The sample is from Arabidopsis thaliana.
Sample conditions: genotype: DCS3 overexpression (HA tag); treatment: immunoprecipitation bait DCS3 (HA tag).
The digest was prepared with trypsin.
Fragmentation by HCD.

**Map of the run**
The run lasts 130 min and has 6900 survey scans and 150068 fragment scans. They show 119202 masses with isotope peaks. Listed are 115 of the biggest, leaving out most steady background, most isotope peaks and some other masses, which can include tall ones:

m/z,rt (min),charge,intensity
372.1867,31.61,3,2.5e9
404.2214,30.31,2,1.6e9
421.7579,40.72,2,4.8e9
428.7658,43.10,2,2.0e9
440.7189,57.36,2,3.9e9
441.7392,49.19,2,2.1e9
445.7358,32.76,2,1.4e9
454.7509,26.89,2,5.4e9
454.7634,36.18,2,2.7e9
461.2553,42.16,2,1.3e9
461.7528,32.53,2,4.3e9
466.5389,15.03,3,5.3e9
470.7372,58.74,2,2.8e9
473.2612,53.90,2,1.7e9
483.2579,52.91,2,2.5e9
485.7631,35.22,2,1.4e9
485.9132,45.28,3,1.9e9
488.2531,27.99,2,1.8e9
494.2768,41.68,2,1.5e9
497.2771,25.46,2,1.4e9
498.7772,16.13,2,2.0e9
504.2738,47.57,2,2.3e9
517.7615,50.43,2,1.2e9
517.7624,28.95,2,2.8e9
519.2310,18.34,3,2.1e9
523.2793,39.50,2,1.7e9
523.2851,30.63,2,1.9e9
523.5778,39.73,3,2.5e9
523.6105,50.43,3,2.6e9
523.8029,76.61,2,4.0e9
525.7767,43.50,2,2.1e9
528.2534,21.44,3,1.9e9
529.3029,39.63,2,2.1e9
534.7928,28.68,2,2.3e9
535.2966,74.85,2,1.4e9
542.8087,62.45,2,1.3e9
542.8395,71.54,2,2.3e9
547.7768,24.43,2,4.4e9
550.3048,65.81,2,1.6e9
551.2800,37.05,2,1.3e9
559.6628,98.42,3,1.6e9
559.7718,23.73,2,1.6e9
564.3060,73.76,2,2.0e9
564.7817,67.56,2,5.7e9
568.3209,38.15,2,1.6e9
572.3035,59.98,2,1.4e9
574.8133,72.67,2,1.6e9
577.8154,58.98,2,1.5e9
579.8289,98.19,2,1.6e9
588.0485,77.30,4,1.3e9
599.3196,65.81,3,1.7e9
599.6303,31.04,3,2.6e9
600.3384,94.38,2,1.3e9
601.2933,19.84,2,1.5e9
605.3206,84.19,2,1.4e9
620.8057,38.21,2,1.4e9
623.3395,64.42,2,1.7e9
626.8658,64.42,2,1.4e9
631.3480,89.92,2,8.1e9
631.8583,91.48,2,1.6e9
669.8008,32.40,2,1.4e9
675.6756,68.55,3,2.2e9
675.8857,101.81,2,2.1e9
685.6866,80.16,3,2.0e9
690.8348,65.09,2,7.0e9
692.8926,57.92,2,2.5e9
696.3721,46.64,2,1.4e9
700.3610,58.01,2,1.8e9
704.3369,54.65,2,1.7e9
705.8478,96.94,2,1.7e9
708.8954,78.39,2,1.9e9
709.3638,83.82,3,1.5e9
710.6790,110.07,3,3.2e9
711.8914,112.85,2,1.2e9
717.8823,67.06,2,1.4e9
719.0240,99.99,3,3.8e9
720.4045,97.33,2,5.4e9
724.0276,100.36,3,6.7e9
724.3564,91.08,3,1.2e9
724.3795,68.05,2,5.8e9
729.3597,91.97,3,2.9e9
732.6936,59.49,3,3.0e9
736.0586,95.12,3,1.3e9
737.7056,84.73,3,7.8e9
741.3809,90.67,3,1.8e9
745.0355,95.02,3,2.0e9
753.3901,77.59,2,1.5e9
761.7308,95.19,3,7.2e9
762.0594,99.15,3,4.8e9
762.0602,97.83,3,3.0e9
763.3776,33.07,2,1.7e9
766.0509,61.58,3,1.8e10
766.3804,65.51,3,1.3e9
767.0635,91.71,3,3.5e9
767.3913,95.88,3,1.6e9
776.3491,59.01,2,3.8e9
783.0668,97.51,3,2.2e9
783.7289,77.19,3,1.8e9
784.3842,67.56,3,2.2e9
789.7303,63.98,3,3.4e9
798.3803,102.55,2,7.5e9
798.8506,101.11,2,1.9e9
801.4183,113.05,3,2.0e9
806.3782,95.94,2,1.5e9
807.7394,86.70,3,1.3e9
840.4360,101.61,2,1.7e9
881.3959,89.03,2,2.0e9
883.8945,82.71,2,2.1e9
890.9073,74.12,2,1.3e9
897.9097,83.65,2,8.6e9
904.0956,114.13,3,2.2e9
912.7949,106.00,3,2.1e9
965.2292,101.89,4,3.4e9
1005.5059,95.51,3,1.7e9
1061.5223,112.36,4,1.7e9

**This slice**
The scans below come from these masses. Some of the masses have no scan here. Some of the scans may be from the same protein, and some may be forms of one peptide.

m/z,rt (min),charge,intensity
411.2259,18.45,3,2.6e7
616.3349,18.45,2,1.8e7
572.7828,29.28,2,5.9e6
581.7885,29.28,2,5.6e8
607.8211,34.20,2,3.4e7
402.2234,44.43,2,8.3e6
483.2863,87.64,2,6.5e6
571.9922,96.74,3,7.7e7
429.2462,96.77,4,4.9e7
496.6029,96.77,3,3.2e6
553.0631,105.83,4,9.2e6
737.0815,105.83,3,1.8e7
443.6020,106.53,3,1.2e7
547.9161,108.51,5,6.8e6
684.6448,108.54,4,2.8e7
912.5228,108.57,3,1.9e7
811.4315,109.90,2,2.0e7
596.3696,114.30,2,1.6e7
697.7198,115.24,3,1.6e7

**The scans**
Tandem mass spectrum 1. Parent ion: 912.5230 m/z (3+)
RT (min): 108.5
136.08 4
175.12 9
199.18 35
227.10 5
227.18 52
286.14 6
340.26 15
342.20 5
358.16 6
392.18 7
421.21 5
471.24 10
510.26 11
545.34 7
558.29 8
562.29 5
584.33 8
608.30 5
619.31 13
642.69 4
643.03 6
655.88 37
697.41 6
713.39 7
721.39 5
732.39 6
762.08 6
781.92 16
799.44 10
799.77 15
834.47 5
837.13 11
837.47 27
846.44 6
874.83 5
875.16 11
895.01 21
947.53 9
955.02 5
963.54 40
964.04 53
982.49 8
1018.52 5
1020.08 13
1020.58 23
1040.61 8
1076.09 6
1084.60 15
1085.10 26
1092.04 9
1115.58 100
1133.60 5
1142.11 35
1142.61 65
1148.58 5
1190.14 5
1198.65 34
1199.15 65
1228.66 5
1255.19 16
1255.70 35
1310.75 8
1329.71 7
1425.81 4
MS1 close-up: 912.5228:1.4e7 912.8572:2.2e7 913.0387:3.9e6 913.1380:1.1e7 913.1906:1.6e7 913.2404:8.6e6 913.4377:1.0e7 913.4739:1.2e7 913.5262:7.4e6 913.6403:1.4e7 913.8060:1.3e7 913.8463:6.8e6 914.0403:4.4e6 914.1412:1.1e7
Peak assignments: 175.12 y1 | 545.34 y5 | 1040.61 y10 | 1310.75 y12 | 655.88 y12 2+ | 713.39 y13 2+ | 781.92 y14 2+ | 895.01 y16 2+ | 963.54 y17 2+ | 1020.08 y18 2+ | 1084.60 y19 2+ | 1142.11 y20 2+ | 1198.65 y21 2+ | 799.44 y21 3+ | 1255.19 y22 2+ | 837.13 y22 3+ | 874.83 y23 3+ | 227.18 b2 | 340.26 b3 | 697.41 b6 | 1425.81 b12 | 955.02 y17-NH3 2+ | 1076.09 y19-NH3 2+ | 1133.60 y20-NH3 2+ | 1190.14 y21-NH3 2+ | 199.18 a2 | 342.20 internal IID | 358.16 internal IDE | 471.24 internal IIDE | 799.77 y21 3+ isotope | 837.47 y22 3+ isotope | 875.16 y23 3+ isotope | 964.04 y17 2+ isotope | 1020.58 y18 2+ isotope | 1085.10 y19 2+ isotope | 1142.61 y20 2+ isotope | 1199.15 y21 2+ isotope | 1255.70 y22 2+ isotope
Call: LLIIDEIHLLHDNRGPVLESIVAR
ID confidence: confident, 99%
Other possibilities: none
Protein: DExH-box ATP-dependent RNA helicase DExH12 (BRR2A, Q9SYP1)
Another precursor seems to contribute: AVDYLYSGIPETVTIPATNLSGVGSGR/3 at m/z 913.14, with 286.14 b3 | 562.29 b5 | 619.31 y7 | 732.39 y8 | 846.44 y9 | 982.49 b9 | 1018.52 y11 | 1115.58 y12 | 1228.66 y13 | 1329.71 y14

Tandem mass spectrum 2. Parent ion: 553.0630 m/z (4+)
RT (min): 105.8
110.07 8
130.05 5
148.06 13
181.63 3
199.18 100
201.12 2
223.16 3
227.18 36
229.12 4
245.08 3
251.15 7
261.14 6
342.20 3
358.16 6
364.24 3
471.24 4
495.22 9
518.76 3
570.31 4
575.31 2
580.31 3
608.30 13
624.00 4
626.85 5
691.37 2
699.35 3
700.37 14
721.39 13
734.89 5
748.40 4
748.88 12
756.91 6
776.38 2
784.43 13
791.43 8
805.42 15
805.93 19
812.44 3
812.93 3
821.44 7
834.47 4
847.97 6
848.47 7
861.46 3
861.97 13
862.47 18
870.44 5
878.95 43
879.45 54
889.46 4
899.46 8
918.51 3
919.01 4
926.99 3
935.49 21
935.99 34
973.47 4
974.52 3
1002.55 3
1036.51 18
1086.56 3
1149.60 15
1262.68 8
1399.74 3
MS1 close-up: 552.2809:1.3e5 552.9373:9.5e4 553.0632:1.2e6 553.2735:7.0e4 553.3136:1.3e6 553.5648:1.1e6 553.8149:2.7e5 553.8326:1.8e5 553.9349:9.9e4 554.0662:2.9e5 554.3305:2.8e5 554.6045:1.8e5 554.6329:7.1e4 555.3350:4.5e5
Compared with scan 1, this peptide measures about 526.32 Da lighter. Shared peaks include scan 1's b2. Moved by the same mass, divided by the ion's charge: scan 1's y12 to 784.43 (y7 here), y14 2+ to 518.76 (y9 2+ here), y17 2+ to 700.37 (y12 2+ here), y18 2+ to 756.91 (y13 2+ here), y19 2+ to 821.44 (y14 2+ here).
Peak assignments: 148.06 y1 | 261.14 y2 | 784.43 y7 | 899.46 y8 | 1036.51 y9 | 518.76 y9 2+ | 1149.60 y10 | 1262.68 y11 | 1399.74 y12 | 700.37 y12 2+ | 756.91 y13 2+ | 821.44 y14 2+ | 878.95 y15 2+ | 935.49 y16 2+ | 624.00 y16 3+ | 227.18 b2 | 130.05 y1-H2O | 342.20 y3-H2O | 691.37 y12-H2O 2+ | 748.40 y13-NH3 2+ | 812.44 y14-H2O 2+ | 870.44 y15-NH3 2+ | 926.99 y16-NH3 2+ | 199.18 a2 | 201.12 internal ID-CO | 223.16 internal IH-CO | 229.12 internal ID | 245.08 internal DE | 251.15 internal IH | 358.16 internal IDE | 364.24 internal IHL | 471.24 internal IIDE | 495.22 internal DEIH | 110.07 immonium H | 812.93 y14-H2O 2+ isotope | 879.45 y15 2+ isotope | 935.99 y16 2+ isotope
Call: LLIIDEIHLLHDNRGPVLE
ID confidence: confident, 99%
Other possibilities: none
Protein: DExH-box ATP-dependent RNA helicase DExH12 (BRR2A, Q9SYP1)

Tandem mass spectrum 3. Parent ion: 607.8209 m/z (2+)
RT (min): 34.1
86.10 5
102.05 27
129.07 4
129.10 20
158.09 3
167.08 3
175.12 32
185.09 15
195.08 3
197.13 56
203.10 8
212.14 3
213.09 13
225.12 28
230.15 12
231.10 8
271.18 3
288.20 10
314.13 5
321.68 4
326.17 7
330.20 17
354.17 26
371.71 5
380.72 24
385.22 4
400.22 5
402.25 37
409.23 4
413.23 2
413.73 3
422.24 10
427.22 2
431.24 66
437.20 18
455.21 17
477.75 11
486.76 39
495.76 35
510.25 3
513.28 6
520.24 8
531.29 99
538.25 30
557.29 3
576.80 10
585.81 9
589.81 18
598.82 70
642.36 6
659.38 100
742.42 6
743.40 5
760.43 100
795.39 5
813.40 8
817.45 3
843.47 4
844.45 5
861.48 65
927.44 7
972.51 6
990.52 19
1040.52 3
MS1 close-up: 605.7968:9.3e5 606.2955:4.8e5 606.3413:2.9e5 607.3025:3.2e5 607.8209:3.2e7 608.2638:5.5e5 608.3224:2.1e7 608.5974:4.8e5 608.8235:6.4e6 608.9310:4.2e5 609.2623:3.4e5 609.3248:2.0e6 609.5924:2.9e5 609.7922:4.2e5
Peak assignments: 175.12 y1 | 288.20 y2 | 402.25 y3 | 531.29 y4 | 659.38 y5 | 330.20 y5 2+ | 760.43 y6 | 380.72 y6 2+ | 861.48 y7 | 431.24 y7 2+ | 990.52 y8 | 495.76 y8 2+ | 225.12 b2 | 354.17 b3 | 455.21 b4 | 813.40 b7 | 927.44 b8 | 1040.52 b9 | 158.09 y1-NH3 | 271.18 y2-NH3 | 385.22 y3-NH3 | 513.28 y4-H2O | 642.36 y5-NH3 | 321.68 y5-NH3 2+ | 742.42 y6-H2O | 743.40 y6-NH3 | 371.71 y6-H2O 2+ | 843.47 y7-H2O | 844.45 y7-NH3 | 422.24 y7-H2O 2+ | 972.51 y8-H2O | 486.76 y8-H2O 2+ | 437.20 b4-H2O | 538.25 b5-H2O | 795.39 b7-H2O | 197.13 a2 | 326.17 a3 | 427.22 a4 | 598.82 precursor-H2O 2+ | 185.09 internal TT-H2O | 203.10 internal TT | 212.14 internal TK-H2O | 213.09 internal ET-H2O | 230.15 internal TK | 231.10 internal ET | 86.10 immonium L/I | 102.05 immonium E
Call: (pyro)-QIETTKENIR
ID confidence: confident, 99%
Other possibilities: none
Protein: DExH-box ATP-dependent RNA helicase DExH12 (BRR2A, Q9SYP1)

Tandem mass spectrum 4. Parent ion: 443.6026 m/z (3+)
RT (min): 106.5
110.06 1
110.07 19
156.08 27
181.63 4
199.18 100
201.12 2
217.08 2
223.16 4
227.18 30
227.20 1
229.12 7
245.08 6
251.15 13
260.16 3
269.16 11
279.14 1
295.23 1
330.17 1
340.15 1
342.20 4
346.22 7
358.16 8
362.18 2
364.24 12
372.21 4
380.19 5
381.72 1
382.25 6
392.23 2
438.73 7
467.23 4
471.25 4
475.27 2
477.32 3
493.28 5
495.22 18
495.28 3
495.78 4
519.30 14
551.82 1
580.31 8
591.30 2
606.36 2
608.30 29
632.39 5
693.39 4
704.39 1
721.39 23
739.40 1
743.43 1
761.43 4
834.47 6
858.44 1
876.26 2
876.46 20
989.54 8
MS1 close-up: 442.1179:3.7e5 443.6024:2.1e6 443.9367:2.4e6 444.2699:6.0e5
Relative to scan 2, the neutral mass is about 880.44 Da lighter. Shared peaks include scan 2's b2. Shifted by that mass, divided by the ion's charge: that scan's y9 to 156.08 (y1 here), y10 to 269.16 (y2 here), y11 to 382.25 (y3 here), y12 to 519.30 (y4 here), y12 2+ to 260.16 (y4 2+ here).
Peak assignments: 156.08 y1 | 269.16 y2 | 382.25 y3 | 519.30 y4 | 260.16 y4 2+ | 632.39 y5 | 761.43 y6 | 876.46 y7 | 438.73 y7 2+ | 989.54 y8 | 495.28 y8 2+ | 551.82 y9 2+ | 227.18 b2 | 251.15 y2-H2O | 364.24 y3-H2O | 372.21 y6-H2O 2+ | 199.18 a2 | 201.12 internal ID-CO | 217.08 internal DE-CO | 229.12 internal ID | 245.08 internal DE | 342.20 internal IID | 358.16 internal IDE | 362.18 internal EIH-H2O | 380.19 internal EIH | 471.25 internal IIDE | 477.32 internal IHLL | 493.28 internal EIHL | 495.22 internal DEIH | 110.07 immonium H | 495.78 y8 2+ isotope
Call: LLIIDEIHLLH
ID confidence: confident, 99%
Other possibilities: none
Protein: DExH-box ATP-dependent RNA helicase DExH12 (BRR2A, Q9SYP1)

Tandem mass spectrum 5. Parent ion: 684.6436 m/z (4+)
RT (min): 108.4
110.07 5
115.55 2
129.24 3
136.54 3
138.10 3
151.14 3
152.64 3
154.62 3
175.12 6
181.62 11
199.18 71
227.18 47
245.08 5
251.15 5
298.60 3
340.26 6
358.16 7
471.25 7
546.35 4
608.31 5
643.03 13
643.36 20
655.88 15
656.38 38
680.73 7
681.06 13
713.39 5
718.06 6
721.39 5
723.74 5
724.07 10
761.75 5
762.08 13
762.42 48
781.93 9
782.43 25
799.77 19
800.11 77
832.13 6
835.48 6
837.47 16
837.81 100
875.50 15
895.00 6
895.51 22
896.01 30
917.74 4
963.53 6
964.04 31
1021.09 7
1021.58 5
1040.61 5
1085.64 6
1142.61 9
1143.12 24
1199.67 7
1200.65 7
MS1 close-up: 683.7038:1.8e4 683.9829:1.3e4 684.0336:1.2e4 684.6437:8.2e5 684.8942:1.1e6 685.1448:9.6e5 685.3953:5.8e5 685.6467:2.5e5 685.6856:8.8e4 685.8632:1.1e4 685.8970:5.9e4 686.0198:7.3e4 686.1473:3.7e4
The same neutral mass as scan 1, at another charge and at about the same time. The peaks in common include that scan's b3, y1, y10, y12 2+, y13 2+, y14 2+, y16 2+ and y17 2+.
Peak assignments: 175.12 y1 | 1040.61 y10 | 655.88 y12 2+ | 713.39 y13 2+ | 781.93 y14 2+ | 895.00 y16 2+ | 963.53 y17 2+ | 761.75 y20 3+ | 227.18 b2 | 340.26 b3 | 656.38 y6-H2O | 199.18 a2 | 358.16 internal IDE | 471.25 internal IIDE | 110.07 immonium H
Call: LLIIDEIHLLHDNRGPVLESIVAR
ID confidence: fairly confident, 90%
Other possibilities: none
Protein: DExH-box ATP-dependent RNA helicase DExH12 (BRR2A, Q9SYP1)

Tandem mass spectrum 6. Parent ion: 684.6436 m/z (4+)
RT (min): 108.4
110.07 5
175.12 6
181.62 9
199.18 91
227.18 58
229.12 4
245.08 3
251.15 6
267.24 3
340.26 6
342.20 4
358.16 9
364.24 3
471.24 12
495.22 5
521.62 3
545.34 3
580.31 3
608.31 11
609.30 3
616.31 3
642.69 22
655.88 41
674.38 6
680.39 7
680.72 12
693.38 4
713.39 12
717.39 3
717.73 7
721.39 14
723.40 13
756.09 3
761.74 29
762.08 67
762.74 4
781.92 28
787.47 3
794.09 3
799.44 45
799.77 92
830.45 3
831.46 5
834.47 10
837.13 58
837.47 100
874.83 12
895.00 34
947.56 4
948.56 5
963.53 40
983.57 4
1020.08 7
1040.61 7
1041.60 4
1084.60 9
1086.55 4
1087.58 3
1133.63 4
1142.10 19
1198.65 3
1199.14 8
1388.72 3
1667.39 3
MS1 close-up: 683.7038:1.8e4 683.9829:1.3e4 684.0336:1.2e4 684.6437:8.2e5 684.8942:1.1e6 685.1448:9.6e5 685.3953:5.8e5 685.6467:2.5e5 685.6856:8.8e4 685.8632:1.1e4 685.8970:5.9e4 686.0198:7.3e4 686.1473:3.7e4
Same precursor as scan 5 and at about the same time. Recurring here: that scan's y1, y10, y12 2+, y13 2+, y14 2+, y16 2+, y17 2+ and y20 3+.
Peak assignments: 175.12 y1 | 545.34 y5 | 674.38 y6 | 787.47 y7 | 1040.61 y10 | 655.88 y12 2+ | 713.39 y13 2+ | 781.92 y14 2+ | 895.00 y16 2+ | 963.53 y17 2+ | 642.69 y17 3+ | 1020.08 y18 2+ | 680.39 y18 3+ | 1084.60 y19 2+ | 723.40 y19 3+ | 1142.10 y20 2+ | 761.74 y20 3+ | 1198.65 y21 2+ | 799.44 y21 3+ | 837.13 y22 3+ | 874.83 y23 3+ | 227.18 b2 | 340.26 b3 | 199.18 a2 | 229.12 internal ID | 245.08 internal DE | 251.15 internal IH | 342.20 internal IID | 358.16 internal IDE | 471.24 internal IIDE | 495.22 internal DEIH | 110.07 immonium H | 680.72 y18 3+ isotope | 762.08 y20 3+ isotope | 799.77 y21 3+ isotope | 837.47 y22 3+ isotope
Call: LLIIDEIHLLHDNRGPVLESIVAR
ID confidence: confident, 99%
Other possibilities: none
Protein: DExH-box ATP-dependent RNA helicase DExH12 (BRR2A, Q9SYP1)

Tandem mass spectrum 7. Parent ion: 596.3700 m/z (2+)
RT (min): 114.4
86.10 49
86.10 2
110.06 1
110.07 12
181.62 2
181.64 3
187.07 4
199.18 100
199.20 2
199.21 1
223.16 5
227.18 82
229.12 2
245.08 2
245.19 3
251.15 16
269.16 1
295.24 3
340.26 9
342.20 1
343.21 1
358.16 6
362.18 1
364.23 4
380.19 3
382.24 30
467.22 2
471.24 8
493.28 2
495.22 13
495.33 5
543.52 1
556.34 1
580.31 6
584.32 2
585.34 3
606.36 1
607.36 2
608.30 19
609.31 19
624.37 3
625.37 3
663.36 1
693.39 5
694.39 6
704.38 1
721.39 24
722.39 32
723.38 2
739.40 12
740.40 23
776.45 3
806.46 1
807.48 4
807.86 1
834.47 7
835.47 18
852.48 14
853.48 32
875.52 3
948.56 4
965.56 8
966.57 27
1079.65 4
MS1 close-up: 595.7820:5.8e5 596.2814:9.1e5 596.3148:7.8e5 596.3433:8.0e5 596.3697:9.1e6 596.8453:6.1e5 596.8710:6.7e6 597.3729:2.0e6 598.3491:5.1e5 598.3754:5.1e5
Relative to scan 4, this peptide measures about 137.06 Da lighter. The peaks in common include that scan's b2. Moved by the same mass: scan 4's y3 to 245.19 (y2 here), y4 to 382.24 (y3 here), y5 to 495.33 (y4 here), y6 to 624.37 (y5 here), y7 to 739.40 (y6 here).
Peak assignments: 245.19 y2 | 382.24 y3 | 495.33 y4 | 624.37 y5 | 739.40 y6 | 852.48 y7 | 965.56 y8 | 227.18 b2 | 340.26 b3 | 364.23 y3-H2O | 606.36 y5-H2O | 721.39 y6-H2O | 834.47 y7-H2O | 199.18 a2 | 223.16 internal IH-CO | 229.12 internal ID | 245.08 internal DE | 251.15 internal IH | 342.20 internal IID | 358.16 internal IDE | 362.18 internal EIH-H2O | 380.19 internal EIH | 471.24 internal IIDE | 493.28 internal EIHL | 495.22 internal DEIH | 86.10 immonium L/I | 110.07 immonium H
Call: LLIIDEIHLL
ID confidence: confident, 99%
Other possibilities: none
Protein: DExH-box ATP-dependent RNA helicase DExH12 (BRR2A, Q9SYP1) (or a close relative)

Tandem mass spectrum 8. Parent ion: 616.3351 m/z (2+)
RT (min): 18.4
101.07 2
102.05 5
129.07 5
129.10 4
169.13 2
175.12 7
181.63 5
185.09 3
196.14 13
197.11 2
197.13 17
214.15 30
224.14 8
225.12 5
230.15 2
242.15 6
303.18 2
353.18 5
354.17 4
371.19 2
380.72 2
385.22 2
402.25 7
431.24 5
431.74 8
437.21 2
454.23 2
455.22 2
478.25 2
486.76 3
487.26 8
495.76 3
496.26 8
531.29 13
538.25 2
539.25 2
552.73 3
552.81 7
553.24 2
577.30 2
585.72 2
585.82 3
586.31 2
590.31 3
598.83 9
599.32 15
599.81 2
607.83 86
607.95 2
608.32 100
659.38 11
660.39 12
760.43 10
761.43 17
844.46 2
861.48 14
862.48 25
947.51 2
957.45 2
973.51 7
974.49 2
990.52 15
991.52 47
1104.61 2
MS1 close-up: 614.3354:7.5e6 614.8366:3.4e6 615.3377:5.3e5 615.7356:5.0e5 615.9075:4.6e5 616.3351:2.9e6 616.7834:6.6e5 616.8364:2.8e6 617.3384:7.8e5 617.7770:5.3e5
Relative to scan 3, this peptide measures about 17.03 Da heavier. The peaks in common include scan 3's y4, y5, y6, y6 2+, y7, y7 2+, y8 and y8 2+. Moved by the same mass: scan 3's b2 to 242.15, b3 to 371.19.
Peak assignments: 175.12 y1 | 402.25 y3 | 531.29 y4 | 659.38 y5 | 760.43 y6 | 380.72 y6 2+ | 861.48 y7 | 431.24 y7 2+ | 990.52 y8 | 495.76 y8 2+ | 242.15 b2 | 371.19 b3 | 385.22 y3-NH3 | 486.76 y8-H2O 2+ | 224.14 b2-H2O | 225.12 b2-NH3 | 353.18 b3-H2O | 454.23 b4-H2O | 101.07 a1 | 214.15 a2 | 230.15 internal TK | 102.05 immonium E
Call: QIETTKENIR
ID confidence: confident, 99%
Other possibilities: none
Protein: DExH-box ATP-dependent RNA helicase DExH12 (BRR2A, Q9SYP1)

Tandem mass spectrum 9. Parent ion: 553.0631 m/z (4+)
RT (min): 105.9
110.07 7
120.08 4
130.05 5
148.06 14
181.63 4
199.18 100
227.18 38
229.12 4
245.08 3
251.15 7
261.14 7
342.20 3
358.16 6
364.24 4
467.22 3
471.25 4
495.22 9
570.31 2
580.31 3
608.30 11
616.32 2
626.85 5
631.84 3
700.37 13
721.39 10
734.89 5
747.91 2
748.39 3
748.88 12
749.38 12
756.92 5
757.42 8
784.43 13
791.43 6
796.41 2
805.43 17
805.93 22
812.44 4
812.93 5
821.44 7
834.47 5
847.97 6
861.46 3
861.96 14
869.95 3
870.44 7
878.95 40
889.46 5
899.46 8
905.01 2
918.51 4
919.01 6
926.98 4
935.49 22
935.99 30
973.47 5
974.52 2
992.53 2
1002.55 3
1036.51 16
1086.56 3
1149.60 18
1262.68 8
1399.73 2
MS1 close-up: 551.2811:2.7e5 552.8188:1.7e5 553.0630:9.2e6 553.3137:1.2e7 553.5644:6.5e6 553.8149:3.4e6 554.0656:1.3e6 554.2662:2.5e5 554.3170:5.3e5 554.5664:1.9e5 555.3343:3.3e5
Same precursor as scan 2 and at about the same time. Shared peaks include that scan's y10, y11, y12, y12 2+, y13 2+, y14 2+, y15 2+ and y16 2+.
Peak assignments: 148.06 y1 | 261.14 y2 | 784.43 y7 | 899.46 y8 | 1036.51 y9 | 1149.60 y10 | 1262.68 y11 | 631.84 y11 2+ | 1399.73 y12 | 700.37 y12 2+ | 756.92 y13 2+ | 821.44 y14 2+ | 878.95 y15 2+ | 935.49 y16 2+ | 227.18 b2 | 130.05 y1-H2O | 342.20 y3-H2O | 747.91 y13-H2O 2+ | 812.44 y14-H2O 2+ | 869.95 y15-H2O 2+ | 870.44 y15-NH3 2+ | 926.98 y16-NH3 2+ | 199.18 a2 | 229.12 internal ID | 245.08 internal DE | 251.15 internal IH | 358.16 internal IDE | 364.24 internal IHL | 471.25 internal IIDE | 495.22 internal DEIH | 110.07 immonium H | 757.42 y13 2+ isotope | 935.99 y16 2+ isotope
Call: LLIIDEIHLLHDNRGPVLE
ID confidence: confident, 99%
Other possibilities: none
Protein: DExH-box ATP-dependent RNA helicase DExH12 (BRR2A, Q9SYP1)

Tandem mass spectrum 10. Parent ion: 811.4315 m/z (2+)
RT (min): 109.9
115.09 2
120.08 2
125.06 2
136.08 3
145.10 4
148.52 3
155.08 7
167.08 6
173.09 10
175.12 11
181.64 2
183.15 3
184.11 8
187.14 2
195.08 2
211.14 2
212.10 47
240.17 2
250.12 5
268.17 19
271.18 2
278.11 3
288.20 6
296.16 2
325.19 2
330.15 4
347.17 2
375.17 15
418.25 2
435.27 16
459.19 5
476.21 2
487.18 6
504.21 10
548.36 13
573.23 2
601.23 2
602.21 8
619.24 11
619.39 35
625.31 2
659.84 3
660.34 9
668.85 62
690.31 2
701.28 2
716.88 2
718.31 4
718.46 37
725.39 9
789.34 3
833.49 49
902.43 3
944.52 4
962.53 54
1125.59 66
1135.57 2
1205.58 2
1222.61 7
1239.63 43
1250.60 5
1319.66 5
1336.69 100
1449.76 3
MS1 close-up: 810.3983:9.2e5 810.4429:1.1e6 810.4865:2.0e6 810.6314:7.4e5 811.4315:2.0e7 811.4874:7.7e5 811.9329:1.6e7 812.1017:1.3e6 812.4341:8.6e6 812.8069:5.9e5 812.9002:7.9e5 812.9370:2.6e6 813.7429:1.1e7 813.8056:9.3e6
Peak assignments: 175.12 y1 | 288.20 y2 | 435.27 y3 | 548.36 y4 | 619.39 y5 | 718.46 y6 | 833.49 y7 | 962.53 y8 | 1125.59 y9 | 1239.63 y10 | 1336.69 y11 | 668.85 y11 2+ | 1449.76 y12 | 725.39 y12 2+ | 173.09 b2 | 660.34 b6 | 271.18 y2-NH3 | 418.25 y3-NH3 | 944.52 y8-H2O | 1222.61 y10-NH3 | 1319.66 y11-NH3 | 659.84 y11-H2O 2+ | 716.88 y12-NH3 2+ | 155.08 b2-H2O | 268.17 b3-H2O | 145.10 a2 | 183.15 internal LP-CO | 184.11 internal PN-CO | 211.14 internal LP | 212.10 internal PN | 250.12 internal NY-CO | 278.11 internal NY | 325.19 internal LPN | 375.17 internal PNY | 504.21 internal PNYE | 619.24 internal PNYED | 120.08 immonium F | 136.08 immonium Y
Call: ATLPNYEDVALFLR
ID confidence: confident, 99%
Other possibilities: none
Protein: DExH-box ATP-dependent RNA helicase DExH12 (BRR2A, Q9SYP1)

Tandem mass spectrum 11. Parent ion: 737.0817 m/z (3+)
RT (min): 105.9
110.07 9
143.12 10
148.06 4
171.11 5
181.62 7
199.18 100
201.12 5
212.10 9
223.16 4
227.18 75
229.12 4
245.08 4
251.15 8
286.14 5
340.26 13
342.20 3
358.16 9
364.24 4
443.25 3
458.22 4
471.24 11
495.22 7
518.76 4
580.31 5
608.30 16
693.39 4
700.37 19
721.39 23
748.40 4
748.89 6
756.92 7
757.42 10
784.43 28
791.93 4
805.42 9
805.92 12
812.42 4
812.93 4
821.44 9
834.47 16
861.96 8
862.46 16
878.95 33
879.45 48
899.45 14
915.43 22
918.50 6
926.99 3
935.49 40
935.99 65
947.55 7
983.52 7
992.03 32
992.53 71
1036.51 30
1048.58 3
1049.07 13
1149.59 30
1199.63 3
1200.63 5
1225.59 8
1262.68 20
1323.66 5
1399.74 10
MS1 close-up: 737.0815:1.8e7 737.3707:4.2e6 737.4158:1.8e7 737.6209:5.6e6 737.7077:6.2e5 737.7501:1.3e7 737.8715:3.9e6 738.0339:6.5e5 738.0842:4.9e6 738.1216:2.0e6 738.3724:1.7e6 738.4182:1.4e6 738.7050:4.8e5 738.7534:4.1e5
The same neutral mass as scan 9, in a different charge state and at about the same time. The peaks in common include that scan's y10, y11, y12, y12 2+, y13 2+, y14 2+, y15 2+ and y16 2+.
Peak assignments: 148.06 y1 | 784.43 y7 | 899.45 y8 | 1036.51 y9 | 518.76 y9 2+ | 1149.59 y10 | 1262.68 y11 | 1399.74 y12 | 700.37 y12 2+ | 756.92 y13 2+ | 821.44 y14 2+ | 878.95 y15 2+ | 935.49 y16 2+ | 992.03 y17 2+ | 1048.58 y18 2+ | 227.18 b2 | 340.26 b3 | 947.55 b8 | 342.20 y3-H2O | 748.40 y13-NH3 2+ | 983.52 y17-NH3 2+ | 199.18 a2 | 201.12 internal ID-CO | 223.16 internal IH-CO | 229.12 internal ID | 245.08 internal DE | 251.15 internal IH | 358.16 internal IDE | 364.24 internal IHL | 471.24 internal IIDE | 495.22 internal DEIH | 110.07 immonium H | 757.42 y13 2+ isotope | 879.45 y15 2+ isotope | 935.99 y16 2+ isotope | 992.53 y17 2+ isotope
Call: LLIIDEIHLLHDNRGPVLE
ID confidence: confident, 99%
Other possibilities: none
Protein: DExH-box ATP-dependent RNA helicase DExH12 (BRR2A, Q9SYP1)

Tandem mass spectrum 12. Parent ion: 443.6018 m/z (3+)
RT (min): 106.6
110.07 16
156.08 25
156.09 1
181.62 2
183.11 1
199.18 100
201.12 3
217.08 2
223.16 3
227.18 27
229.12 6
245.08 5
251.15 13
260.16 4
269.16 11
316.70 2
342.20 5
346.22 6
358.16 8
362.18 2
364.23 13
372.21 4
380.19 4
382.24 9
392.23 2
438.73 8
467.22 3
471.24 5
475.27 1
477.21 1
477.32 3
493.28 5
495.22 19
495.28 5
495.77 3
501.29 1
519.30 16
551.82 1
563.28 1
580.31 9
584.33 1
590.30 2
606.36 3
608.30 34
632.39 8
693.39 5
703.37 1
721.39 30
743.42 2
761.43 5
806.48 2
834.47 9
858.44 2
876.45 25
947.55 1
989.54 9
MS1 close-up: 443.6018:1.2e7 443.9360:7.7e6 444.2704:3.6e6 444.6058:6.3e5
Same precursor as scan 4 and at about the same time. The peaks in common include scan 4's y4 2+, y5, y6, y7, y7 2+, y8, y8 2+ and y9 2+.
Peak assignments: 156.08 y1 | 269.16 y2 | 382.24 y3 | 519.30 y4 | 260.16 y4 2+ | 632.39 y5 | 316.70 y5 2+ | 761.43 y6 | 876.45 y7 | 438.73 y7 2+ | 989.54 y8 | 495.28 y8 2+ | 551.82 y9 2+ | 227.18 b2 | 947.55 b8 | 251.15 y2-H2O | 364.23 y3-H2O | 501.29 y4-H2O | 743.42 y6-H2O | 372.21 y6-H2O 2+ | 858.44 y7-H2O | 199.18 a2 | 201.12 internal ID-CO | 217.08 internal DE-CO | 229.12 internal ID | 245.08 internal DE | 342.20 internal IID | 358.16 internal IDE | 362.18 internal EIH-H2O | 380.19 internal EIH | 471.24 internal IIDE | 477.32 internal IHLL | 493.28 internal EIHL | 495.22 internal DEIH | 110.07 immonium H
Call: LLIIDEIHLLH
ID confidence: confident, 99%
Other possibilities: none
Protein: DExH-box ATP-dependent RNA helicase DExH12 (BRR2A, Q9SYP1)

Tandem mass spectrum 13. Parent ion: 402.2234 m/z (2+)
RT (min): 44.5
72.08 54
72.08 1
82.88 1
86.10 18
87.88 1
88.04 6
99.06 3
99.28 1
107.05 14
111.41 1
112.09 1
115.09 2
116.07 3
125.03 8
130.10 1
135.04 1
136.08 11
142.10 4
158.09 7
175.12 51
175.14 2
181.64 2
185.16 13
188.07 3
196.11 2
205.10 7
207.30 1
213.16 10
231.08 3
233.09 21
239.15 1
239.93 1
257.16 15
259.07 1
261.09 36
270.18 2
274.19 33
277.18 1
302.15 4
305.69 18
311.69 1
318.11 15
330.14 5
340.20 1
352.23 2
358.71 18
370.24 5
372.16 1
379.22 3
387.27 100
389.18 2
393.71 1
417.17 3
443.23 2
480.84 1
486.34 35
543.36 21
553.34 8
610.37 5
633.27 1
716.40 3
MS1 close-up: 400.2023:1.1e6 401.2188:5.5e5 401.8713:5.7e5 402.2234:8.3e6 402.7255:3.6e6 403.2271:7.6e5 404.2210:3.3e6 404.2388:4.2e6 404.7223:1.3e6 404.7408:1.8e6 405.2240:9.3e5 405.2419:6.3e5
Peak assignments: 175.12 y1 | 274.19 y2 | 387.27 y3 | 486.34 y4 | 543.36 y5 | 261.09 b2 | 318.11 b3 | 417.17 b4 | 158.09 y1-NH3 | 257.16 y2-NH3 | 370.24 y3-NH3 | 233.09 a2 | 389.18 a4 | 393.71 precursor-NH3 2+ | 185.16 internal VI-CO | 213.16 internal VI | 270.18 internal GVI | 72.08 immonium V | 86.10 immonium L/I | 112.09 immonium R-NH3 | 136.08 immonium Y
Call: D(-h2o)YGVIVR
ID confidence: fairly confident, 90%
Other possibilities: none
Protein: DExH-box ATP-dependent RNA helicase DExH12 (BRR2A, Q9SYP1)

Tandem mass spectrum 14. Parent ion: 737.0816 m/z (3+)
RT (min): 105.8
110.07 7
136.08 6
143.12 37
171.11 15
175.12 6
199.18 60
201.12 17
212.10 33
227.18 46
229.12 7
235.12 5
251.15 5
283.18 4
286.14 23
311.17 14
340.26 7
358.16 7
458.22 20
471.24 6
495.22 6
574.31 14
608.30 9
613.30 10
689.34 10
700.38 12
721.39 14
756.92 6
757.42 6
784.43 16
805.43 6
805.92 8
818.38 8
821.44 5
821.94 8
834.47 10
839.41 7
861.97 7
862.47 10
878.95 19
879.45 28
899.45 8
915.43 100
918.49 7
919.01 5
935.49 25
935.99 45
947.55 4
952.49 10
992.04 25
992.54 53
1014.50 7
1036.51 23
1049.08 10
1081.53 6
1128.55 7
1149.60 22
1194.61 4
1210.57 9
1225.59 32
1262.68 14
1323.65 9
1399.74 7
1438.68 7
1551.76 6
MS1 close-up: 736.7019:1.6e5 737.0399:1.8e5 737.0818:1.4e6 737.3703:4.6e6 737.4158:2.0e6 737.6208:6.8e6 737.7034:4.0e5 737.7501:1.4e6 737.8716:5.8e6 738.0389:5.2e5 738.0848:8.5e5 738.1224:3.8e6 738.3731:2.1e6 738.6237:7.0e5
Same neutral mass as scan 2, at another charge and at about the same time. Shared peaks include scan 2's y10, y11, y12, y12 2+, y13 2+, y14 2+, y15 2+ and y16 2+.
Peak assignments: 784.43 y7 | 899.45 y8 | 1036.51 y9 | 1149.60 y10 | 1262.68 y11 | 1399.74 y12 | 700.38 y12 2+ | 756.92 y13 2+ | 821.44 y14 2+ | 878.95 y15 2+ | 935.49 y16 2+ | 992.04 y17 2+ | 227.18 b2 | 340.26 b3 | 947.55 b8 | 199.18 a2 | 358.16 internal IDE | 471.24 internal IIDE | 495.22 internal DEIH | 110.07 immonium H | 757.42 y13 2+ isotope | 821.94 y14 2+ isotope | 879.45 y15 2+ isotope | 935.99 y16 2+ isotope | 992.54 y17 2+ isotope
Call: LLIIDEIHLLHDNRGPVLE
ID confidence: confident, 99%
Other possibilities: none
Protein: DExH-box ATP-dependent RNA helicase DExH12 (BRR2A, Q9SYP1)

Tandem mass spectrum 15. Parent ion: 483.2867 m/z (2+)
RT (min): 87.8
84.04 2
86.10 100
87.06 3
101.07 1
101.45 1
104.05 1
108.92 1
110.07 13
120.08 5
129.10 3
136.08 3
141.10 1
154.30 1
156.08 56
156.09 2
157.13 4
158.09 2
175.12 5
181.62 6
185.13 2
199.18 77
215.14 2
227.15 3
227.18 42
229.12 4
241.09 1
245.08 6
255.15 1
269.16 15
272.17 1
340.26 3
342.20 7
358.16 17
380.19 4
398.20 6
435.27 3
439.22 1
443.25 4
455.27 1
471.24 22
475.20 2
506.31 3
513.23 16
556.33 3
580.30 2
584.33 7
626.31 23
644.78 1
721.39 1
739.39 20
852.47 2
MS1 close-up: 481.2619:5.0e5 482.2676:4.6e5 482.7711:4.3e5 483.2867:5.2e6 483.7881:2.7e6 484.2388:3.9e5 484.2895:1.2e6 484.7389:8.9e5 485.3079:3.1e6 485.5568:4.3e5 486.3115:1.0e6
Against scan 7, the neutral mass is about 226.17 Da lighter. Shared peaks include scan 7's b2 and b3. Moved by the same mass: scan 7's y3 to 156.08 (y1 here), y4 to 269.16 (y2 here), y5 to 398.20 (y3 here), y6 to 513.23 (y4 here), y7 to 626.31 (y5 here).
Peak assignments: 156.08 y1 | 269.16 y2 | 398.20 y3 | 513.23 y4 | 626.31 y5 | 739.39 y6 | 852.47 y7 | 227.18 b2 | 340.26 b3 | 380.19 y3-H2O | 721.39 y6-H2O | 199.18 a2 | 229.12 internal ID | 245.08 internal DE | 342.20 internal IID | 358.16 internal IDE | 471.24 internal IIDE | 84.04 immonium E-H2O | 86.10 immonium L/I | 110.07 immonium H
Call: LLIIDEIH
ID confidence: confident, 99%
Other possibilities: none
Protein: DExH-box ATP-dependent RNA helicase DExH12 (BRR2A, Q9SYP1) (or a close relative)

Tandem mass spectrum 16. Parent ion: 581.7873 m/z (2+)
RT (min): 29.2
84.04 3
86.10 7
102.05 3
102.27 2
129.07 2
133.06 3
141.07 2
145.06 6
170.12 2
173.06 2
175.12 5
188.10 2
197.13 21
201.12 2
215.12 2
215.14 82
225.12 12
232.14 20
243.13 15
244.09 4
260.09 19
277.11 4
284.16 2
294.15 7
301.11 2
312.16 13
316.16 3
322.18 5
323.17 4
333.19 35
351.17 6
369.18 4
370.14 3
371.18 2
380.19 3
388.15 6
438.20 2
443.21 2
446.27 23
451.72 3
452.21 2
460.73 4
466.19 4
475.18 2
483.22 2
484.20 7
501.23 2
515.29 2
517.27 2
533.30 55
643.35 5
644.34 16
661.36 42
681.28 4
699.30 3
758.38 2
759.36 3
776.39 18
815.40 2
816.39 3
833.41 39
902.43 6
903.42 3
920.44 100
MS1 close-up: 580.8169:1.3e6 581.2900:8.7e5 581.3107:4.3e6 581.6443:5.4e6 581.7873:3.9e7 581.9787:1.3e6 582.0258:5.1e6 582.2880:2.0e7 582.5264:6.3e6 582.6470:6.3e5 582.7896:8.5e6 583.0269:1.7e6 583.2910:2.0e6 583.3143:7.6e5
Peak assignments: 175.12 y1 | 232.14 y2 | 333.19 y3 | 446.27 y4 | 533.30 y5 | 661.36 y6 | 776.39 y7 | 833.41 y8 | 920.44 y9 | 460.73 y9 2+ | 517.27 y10 2+ | 243.13 b2 | 316.16 y3-NH3 | 515.29 y5-H2O | 643.35 y6-H2O | 644.34 y6-NH3 | 322.18 y6-H2O 2+ | 758.38 y7-H2O | 759.36 y7-NH3 | 380.19 y7-NH3 2+ | 815.40 y8-H2O | 816.39 y8-NH3 | 902.43 y9-H2O | 903.42 y9-NH3 | 451.72 y9-H2O 2+ | 452.21 y9-NH3 2+ | 225.12 b2-H2O | 312.16 b3-H2O | 369.18 b4-H2O | 484.20 b5-H2O | 699.30 b7-H2O | 102.05 a1 | 215.14 a2 | 145.06 internal SG | 173.06 internal GD | 201.12 internal LS | 244.09 internal DQ | 260.09 internal SGD | 301.11 internal GDQ | 388.15 internal SGDQ | 84.04 immonium E-H2O | 86.10 immonium L/I
Call: ELSGDQSLTGR
ID confidence: confident, 99%
Other possibilities: none
Protein: DExH-box ATP-dependent RNA helicase DExH12 (BRR2A, Q9SYP1)

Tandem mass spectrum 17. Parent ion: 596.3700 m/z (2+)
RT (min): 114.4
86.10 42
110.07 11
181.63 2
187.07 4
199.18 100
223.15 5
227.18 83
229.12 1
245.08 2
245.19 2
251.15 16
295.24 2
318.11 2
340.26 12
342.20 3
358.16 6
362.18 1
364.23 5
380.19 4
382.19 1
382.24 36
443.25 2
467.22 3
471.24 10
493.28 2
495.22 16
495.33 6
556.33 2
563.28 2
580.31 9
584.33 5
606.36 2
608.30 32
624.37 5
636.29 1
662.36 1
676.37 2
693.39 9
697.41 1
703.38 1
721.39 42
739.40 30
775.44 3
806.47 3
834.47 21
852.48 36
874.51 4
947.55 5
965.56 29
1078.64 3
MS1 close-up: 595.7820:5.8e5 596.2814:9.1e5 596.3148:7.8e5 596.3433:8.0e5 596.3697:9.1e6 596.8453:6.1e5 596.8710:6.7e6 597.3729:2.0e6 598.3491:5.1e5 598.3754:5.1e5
The same precursor as scan 7 and at about the same time. Shared peaks include scan 7's b3, y2, y3, y4, y5, y6, y7 and y8.
Peak assignments: 245.19 y2 | 382.24 y3 | 495.33 y4 | 624.37 y5 | 739.40 y6 | 852.48 y7 | 965.56 y8 | 1078.64 y9 | 227.18 b2 | 340.26 b3 | 697.41 b6 | 947.55 b8 | 364.23 y3-H2O | 606.36 y5-H2O | 721.39 y6-H2O | 834.47 y7-H2O | 199.18 a2 | 223.15 internal IH-CO | 229.12 internal ID | 245.08 internal DE | 251.15 internal IH | 342.20 internal IID | 358.16 internal IDE | 362.18 internal EIH-H2O | 380.19 internal EIH | 471.24 internal IIDE | 493.28 internal EIHL | 495.22 internal DEIH | 86.10 immonium L/I | 110.07 immonium H
Call: LLIIDEIHLL
ID confidence: confident, 99%
Other possibilities: none
Protein: DExH-box ATP-dependent RNA helicase DExH12 (BRR2A, Q9SYP1) (or a close relative)

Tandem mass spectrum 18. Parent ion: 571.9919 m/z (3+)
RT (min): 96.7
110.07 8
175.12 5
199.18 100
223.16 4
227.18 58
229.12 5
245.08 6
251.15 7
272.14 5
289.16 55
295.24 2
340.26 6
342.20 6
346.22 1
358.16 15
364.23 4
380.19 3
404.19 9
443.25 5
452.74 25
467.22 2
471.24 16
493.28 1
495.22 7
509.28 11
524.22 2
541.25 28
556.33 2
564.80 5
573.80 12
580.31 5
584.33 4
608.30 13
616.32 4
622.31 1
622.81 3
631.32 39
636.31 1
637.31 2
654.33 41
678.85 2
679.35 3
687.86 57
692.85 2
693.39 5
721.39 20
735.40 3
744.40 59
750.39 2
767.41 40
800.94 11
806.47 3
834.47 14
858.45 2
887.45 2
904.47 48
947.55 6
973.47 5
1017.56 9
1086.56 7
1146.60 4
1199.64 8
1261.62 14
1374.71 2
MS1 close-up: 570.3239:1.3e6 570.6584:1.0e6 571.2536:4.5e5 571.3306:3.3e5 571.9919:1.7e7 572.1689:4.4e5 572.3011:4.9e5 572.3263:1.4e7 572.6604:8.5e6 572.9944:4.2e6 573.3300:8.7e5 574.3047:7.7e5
Against scan 4, this peptide measures about 385.17 Da heavier. Shared peaks include scan 4's b2. Moved by the same mass, divided by the ion's charge: that scan's y1 to 541.25 (y4 here), y2 to 654.33 (y5 here), y3 to 767.41 (y6 here), y4 to 904.47 (y7 here), y4 2+ to 452.74 (y7 2+ here).
Peak assignments: 175.12 y1 | 289.16 y2 | 404.19 y3 | 541.25 y4 | 654.33 y5 | 767.41 y6 | 904.47 y7 | 452.74 y7 2+ | 1017.56 y8 | 509.28 y8 2+ | 1146.60 y9 | 573.80 y9 2+ | 1261.62 y10 | 631.32 y10 2+ | 1374.71 y11 | 687.86 y11 2+ | 744.40 y12 2+ | 800.94 y13 2+ | 227.18 b2 | 340.26 b3 | 947.55 b8 | 272.14 y2-NH3 | 524.22 y4-NH3 | 637.31 y5-NH3 | 750.39 y6-NH3 | 887.45 y7-NH3 | 564.80 y9-H2O 2+ | 622.31 y10-H2O 2+ | 622.81 y10-NH3 2+ | 678.85 y11-H2O 2+ | 679.35 y11-NH3 2+ | 735.40 y12-H2O 2+ | 199.18 a2 | 223.16 internal IH-CO | 229.12 internal ID | 245.08 internal DE | 251.15 internal IH | 342.20 internal IID | 358.16 internal IDE | 364.23 internal IHL | 380.19 internal EIH | 471.24 internal IIDE | 493.28 internal EIHL | 495.22 internal DEIH | 110.07 immonium H
Call: LLIIDEIHLLHDNR
ID confidence: confident, 99%
Other possibilities: none
Protein: DExH-box ATP-dependent RNA helicase DExH12 (BRR2A, Q9SYP1)

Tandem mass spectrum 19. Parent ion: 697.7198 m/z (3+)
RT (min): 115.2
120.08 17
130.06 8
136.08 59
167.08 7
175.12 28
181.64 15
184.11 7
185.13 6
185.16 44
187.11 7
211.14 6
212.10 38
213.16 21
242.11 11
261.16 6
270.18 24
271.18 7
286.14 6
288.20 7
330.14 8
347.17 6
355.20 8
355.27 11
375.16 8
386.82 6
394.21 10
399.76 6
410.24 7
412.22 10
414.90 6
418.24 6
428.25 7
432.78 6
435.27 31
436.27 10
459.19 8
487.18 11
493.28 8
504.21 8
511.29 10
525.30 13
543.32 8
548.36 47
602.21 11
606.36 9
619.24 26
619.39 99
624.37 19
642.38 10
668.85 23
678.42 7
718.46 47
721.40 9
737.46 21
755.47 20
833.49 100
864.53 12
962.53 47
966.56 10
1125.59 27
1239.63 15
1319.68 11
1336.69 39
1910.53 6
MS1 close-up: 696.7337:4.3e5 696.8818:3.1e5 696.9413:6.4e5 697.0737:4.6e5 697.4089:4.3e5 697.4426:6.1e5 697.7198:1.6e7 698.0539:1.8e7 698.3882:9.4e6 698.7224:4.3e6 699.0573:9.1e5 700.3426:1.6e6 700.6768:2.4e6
Compared with scan 10, the neutral mass is about 469.29 Da heavier. Shared peaks include scan 10's y5, y6, y7, y8, y9, y10, y11 and y11 2+. Shifted by that mass: scan 10's b2 to 642.38 (b7 here).
Peak assignments: 175.12 y1 | 288.20 y2 | 435.27 y3 | 548.36 y4 | 619.39 y5 | 718.46 y6 | 833.49 y7 | 962.53 y8 | 1125.59 y9 | 1239.63 y10 | 1336.69 y11 | 668.85 y11 2+ | 213.16 b2 | 270.18 b3 | 642.38 b7 | 755.47 b8 | 966.56 b10 | 271.18 y2-NH3 | 418.24 y3-NH3 | 624.37 b7-H2O | 737.46 b8-H2O | 185.16 a2 | 184.11 internal PN-CO | 185.13 internal AL | 211.14 internal LP | 212.10 internal PN | 261.16 internal LF | 286.14 internal DVA | 375.16 internal PNY | 504.21 internal PNYE | 619.24 internal PNYED | 120.08 immonium F | 136.08 immonium Y
Call: LVGLSATLPNYEDVALFLR
ID confidence: confident, 99%
Other possibilities: none
Protein: DExH-box ATP-dependent RNA helicase DExH12 (BRR2A, Q9SYP1)

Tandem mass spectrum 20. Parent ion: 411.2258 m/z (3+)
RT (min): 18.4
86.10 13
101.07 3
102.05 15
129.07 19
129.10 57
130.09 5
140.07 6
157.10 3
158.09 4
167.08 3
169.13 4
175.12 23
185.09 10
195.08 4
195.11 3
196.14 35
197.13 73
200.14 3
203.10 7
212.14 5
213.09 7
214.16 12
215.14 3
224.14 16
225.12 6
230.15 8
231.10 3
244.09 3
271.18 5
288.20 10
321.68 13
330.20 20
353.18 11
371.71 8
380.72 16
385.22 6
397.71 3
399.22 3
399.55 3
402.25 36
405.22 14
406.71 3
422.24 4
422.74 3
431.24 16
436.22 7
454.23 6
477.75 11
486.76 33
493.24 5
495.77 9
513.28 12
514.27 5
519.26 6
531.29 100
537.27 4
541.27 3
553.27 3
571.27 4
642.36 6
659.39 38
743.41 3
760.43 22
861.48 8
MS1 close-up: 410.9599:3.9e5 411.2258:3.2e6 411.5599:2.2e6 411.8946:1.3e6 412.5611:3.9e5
Same neutral mass as scan 8, in a different charge state and at about the same time. Recurring here: that scan's y3, y4, y5, y6, y6 2+, y7, y7 2+ and y8 2+.
Peak assignments: 175.12 y1 | 288.20 y2 | 402.25 y3 | 531.29 y4 | 659.39 y5 | 330.20 y5 2+ | 760.43 y6 | 380.72 y6 2+ | 861.48 y7 | 431.24 y7 2+ | 495.77 y8 2+ | 158.09 y1-NH3 | 271.18 y2-NH3 | 385.22 y3-NH3 | 513.28 y4-H2O | 514.27 y4-NH3 | 642.36 y5-NH3 | 321.68 y5-NH3 2+ | 743.41 y6-NH3 | 371.71 y6-H2O 2+ | 422.24 y7-H2O 2+ | 422.74 y7-NH3 2+ | 486.76 y8-H2O 2+ | 224.14 b2-H2O | 225.12 b2-NH3 | 353.18 b3-H2O | 454.23 b4-H2O | 406.71 b7-H2O 2+ | 101.07 a1 | 214.16 a2 | 405.22 precursor-H2O 3+ | 185.09 internal TT-H2O | 203.10 internal TT | 212.14 internal TK-H2O | 213.09 internal ET-H2O | 230.15 internal TK | 231.10 internal ET | 244.09 internal EN | 86.10 immonium L/I | 102.05 immonium E
Call: QIETTKENIR
ID confidence: confident, 99%
Other possibilities: none
Protein: DExH-box ATP-dependent RNA helicase DExH12 (BRR2A, Q9SYP1)

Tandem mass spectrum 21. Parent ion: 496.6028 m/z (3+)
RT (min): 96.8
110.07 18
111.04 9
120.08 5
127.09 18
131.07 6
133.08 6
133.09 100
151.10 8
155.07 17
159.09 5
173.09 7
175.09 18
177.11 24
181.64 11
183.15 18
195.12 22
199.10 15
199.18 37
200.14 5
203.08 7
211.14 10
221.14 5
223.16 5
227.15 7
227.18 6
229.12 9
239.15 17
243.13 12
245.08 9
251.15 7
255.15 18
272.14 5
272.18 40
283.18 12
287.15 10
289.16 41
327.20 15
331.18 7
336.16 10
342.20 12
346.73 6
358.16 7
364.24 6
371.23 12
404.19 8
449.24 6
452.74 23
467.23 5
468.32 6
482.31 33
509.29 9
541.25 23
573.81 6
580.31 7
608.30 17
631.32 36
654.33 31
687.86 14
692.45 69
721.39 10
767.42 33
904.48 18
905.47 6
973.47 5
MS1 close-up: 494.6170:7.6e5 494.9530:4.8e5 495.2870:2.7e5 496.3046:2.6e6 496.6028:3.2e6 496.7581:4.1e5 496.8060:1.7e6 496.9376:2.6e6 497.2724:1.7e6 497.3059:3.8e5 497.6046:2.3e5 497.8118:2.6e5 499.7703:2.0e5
Compared with scan 18, the neutral mass is about 226.17 Da lighter. The two peak together, so the shorter may have broken off the longer in the ion source. Recurring here: that scan's y5, y6, y7, y7 2+, y8 2+, y9 2+, y10 2+ and y11 2+. Moved by the same mass: that scan's b8 to 721.39 (b6 here).
Peak assignments: 289.16 y2 | 404.19 y3 | 541.25 y4 | 654.33 y5 | 767.42 y6 | 904.48 y7 | 452.74 y7 2+ | 509.29 y8 2+ | 573.81 y9 2+ | 631.32 y10 2+ | 687.86 y11 2+ | 227.18 b2 | 342.20 b3 | 721.39 b6 | 199.18 a2 | 358.16 internal IDE | 364.24 internal IHL | 110.07 immonium H
Call: IIDEIHLLHDNR
ID confidence: confident, 99%
Other possibilities: none
Protein: DExH-box ATP-dependent RNA helicase DExH12 (BRR2A, Q9SYP1)

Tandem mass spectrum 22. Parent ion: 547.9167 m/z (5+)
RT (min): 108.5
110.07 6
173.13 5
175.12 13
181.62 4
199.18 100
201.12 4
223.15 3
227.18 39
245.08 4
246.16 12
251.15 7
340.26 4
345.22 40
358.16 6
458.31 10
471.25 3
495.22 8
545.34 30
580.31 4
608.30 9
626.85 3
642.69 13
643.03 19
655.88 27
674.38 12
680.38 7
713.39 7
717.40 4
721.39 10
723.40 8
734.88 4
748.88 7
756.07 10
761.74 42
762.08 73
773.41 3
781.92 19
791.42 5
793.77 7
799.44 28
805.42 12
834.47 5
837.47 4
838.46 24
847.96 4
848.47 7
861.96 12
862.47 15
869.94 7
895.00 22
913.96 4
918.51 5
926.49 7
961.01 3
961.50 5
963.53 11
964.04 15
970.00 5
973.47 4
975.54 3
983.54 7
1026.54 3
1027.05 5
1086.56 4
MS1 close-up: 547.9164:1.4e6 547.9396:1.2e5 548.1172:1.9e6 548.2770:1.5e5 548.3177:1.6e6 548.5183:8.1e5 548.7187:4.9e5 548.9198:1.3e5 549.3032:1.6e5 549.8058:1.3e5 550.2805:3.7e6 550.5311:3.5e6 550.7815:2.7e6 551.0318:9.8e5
The same neutral mass as scan 1, at another charge and at about the same time. Recurring here: scan 1's y1, y5, y12 2+, y13 2+, y14 2+, y16 2+, y17 2+ and y21 3+.
Peak assignments: 175.12 y1 | 246.16 y2 | 345.22 y3 | 458.31 y4 | 545.34 y5 | 674.38 y6 | 655.88 y12 2+ | 713.39 y13 2+ | 781.92 y14 2+ | 838.46 y15 2+ | 895.00 y16 2+ | 963.53 y17 2+ | 642.69 y17 3+ | 680.38 y18 3+ | 723.40 y19 3+ | 761.74 y20 3+ | 799.44 y21 3+ | 227.18 b2 | 340.26 b3 | 773.41 y14-NH3 2+ | 199.18 a2 | 173.13 internal SI-CO | 201.12 internal SI | 223.15 internal IH-CO | 245.08 internal DE | 251.15 internal IH | 358.16 internal IDE | 471.25 internal IIDE | 495.22 internal DEIH | 110.07 immonium H | 643.03 y17 3+ isotope | 762.08 y20 3+ isotope | 964.04 y17 2+ isotope
Call: LLIIDEIHLLHDNRGPVLESIVAR
ID confidence: confident, 99%
Other possibilities: none
Protein: DExH-box ATP-dependent RNA helicase DExH12 (BRR2A, Q9SYP1)

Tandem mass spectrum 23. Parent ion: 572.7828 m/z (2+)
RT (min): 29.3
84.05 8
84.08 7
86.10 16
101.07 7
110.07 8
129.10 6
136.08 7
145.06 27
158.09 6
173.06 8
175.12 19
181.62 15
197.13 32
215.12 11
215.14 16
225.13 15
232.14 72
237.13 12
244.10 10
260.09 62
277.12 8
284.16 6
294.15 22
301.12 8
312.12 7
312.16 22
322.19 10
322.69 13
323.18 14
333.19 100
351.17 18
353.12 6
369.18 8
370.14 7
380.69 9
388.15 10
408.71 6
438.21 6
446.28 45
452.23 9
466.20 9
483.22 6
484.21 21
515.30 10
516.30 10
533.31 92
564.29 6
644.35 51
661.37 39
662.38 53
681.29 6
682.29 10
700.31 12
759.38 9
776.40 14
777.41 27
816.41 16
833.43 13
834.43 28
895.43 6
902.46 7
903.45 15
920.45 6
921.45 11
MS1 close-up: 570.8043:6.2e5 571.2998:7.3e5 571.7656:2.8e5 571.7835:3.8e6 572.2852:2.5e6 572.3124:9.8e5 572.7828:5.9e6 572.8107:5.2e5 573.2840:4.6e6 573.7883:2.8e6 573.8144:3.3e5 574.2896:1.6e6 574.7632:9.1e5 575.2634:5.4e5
Compared with scan 16, the neutral mass is about 18.01 Da lighter. The peaks in common include scan 16's y2, y3, y4, y5, y6, y7, y8 and y9. Moved by the same mass: scan 16's b2 to 225.13.
Peak assignments: 175.12 y1 | 232.14 y2 | 333.19 y3 | 446.28 y4 | 533.31 y5 | 661.37 y6 | 776.40 y7 | 833.43 y8 | 920.45 y9 | 225.13 b2 | 312.16 b3 | 369.18 b4 | 484.21 b5 | 158.09 y1-NH3 | 215.12 y2-NH3 | 515.30 y5-H2O | 644.35 y6-NH3 | 322.19 y6-H2O 2+ | 759.38 y7-NH3 | 902.46 y9-H2O | 294.15 b3-H2O | 351.17 b4-H2O | 466.20 b5-H2O | 681.29 b7-H2O | 895.43 b9-H2O | 84.05 a1 | 197.13 a2 | 284.16 a3 | 564.29 precursor-NH3 2+ | 145.06 internal SG | 173.06 internal GD | 215.14 internal LT | 244.10 internal DQ | 260.09 internal SGD | 301.12 internal GDQ | 86.10 immonium L/I | 101.07 immonium Q
Call: E(-h2o)LSGDQSLTGR
ID confidence: leaning, 70%
Other possibilities: ELS(-h2o)GDQSLTGR (doubtful, 15%)
These differ only in where the modification sits.
Protein: DExH-box ATP-dependent RNA helicase DExH12 (BRR2A, Q9SYP1)

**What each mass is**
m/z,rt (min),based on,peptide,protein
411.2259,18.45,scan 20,QIETTKENIR,BRR2A
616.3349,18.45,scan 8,QIETTKENIR,BRR2A
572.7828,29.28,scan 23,E(-h2o)LSGDQSLTGR (site uncertain),BRR2A
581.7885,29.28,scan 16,ELSGDQSLTGR,BRR2A
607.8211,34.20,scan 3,(pyro)-QIETTKENIR,BRR2A
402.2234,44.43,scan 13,D(-h2o)YGVIVR,BRR2A
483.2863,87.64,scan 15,LLIIDEIH,BRR2A (or a close relative)
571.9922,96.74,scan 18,LLIIDEIHLLHDNR,BRR2A
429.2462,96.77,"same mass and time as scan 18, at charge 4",LLIIDEIHLLHDNR,BRR2A
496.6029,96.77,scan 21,IIDEIHLLHDNR,BRR2A
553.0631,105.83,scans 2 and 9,LLIIDEIHLLHDNRGPVLE,BRR2A
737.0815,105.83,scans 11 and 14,LLIIDEIHLLHDNRGPVLE,BRR2A
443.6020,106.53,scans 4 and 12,LLIIDEIHLLH,BRR2A
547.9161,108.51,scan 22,LLIIDEIHLLHDNRGPVLESIVAR,BRR2A
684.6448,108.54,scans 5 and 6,LLIIDEIHLLHDNRGPVLESIVAR,BRR2A
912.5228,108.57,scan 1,LLIIDEIHLLHDNRGPVLESIVAR,BRR2A
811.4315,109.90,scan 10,ATLPNYEDVALFLR,BRR2A
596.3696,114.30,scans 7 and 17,LLIIDEIHLL,BRR2A (or a close relative)
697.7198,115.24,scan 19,LVGLSATLPNYEDVALFLR,BRR2A

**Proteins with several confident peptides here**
- Scans 1, 2, 3, 4, 5, 6, 7, 8, 9, 10, 11, 12, 13, 14, 15, 16, 17, 18, 19, 20, 21, 22 and 23: 12 peptides of DExH-box ATP-dependent RNA helicase DExH12 (BRR2A, Q9SYP1). These scans cover residues 585-602, 635-658 and 662-690 of its 2171 residues. 2 of the peptides could also come from a close relative.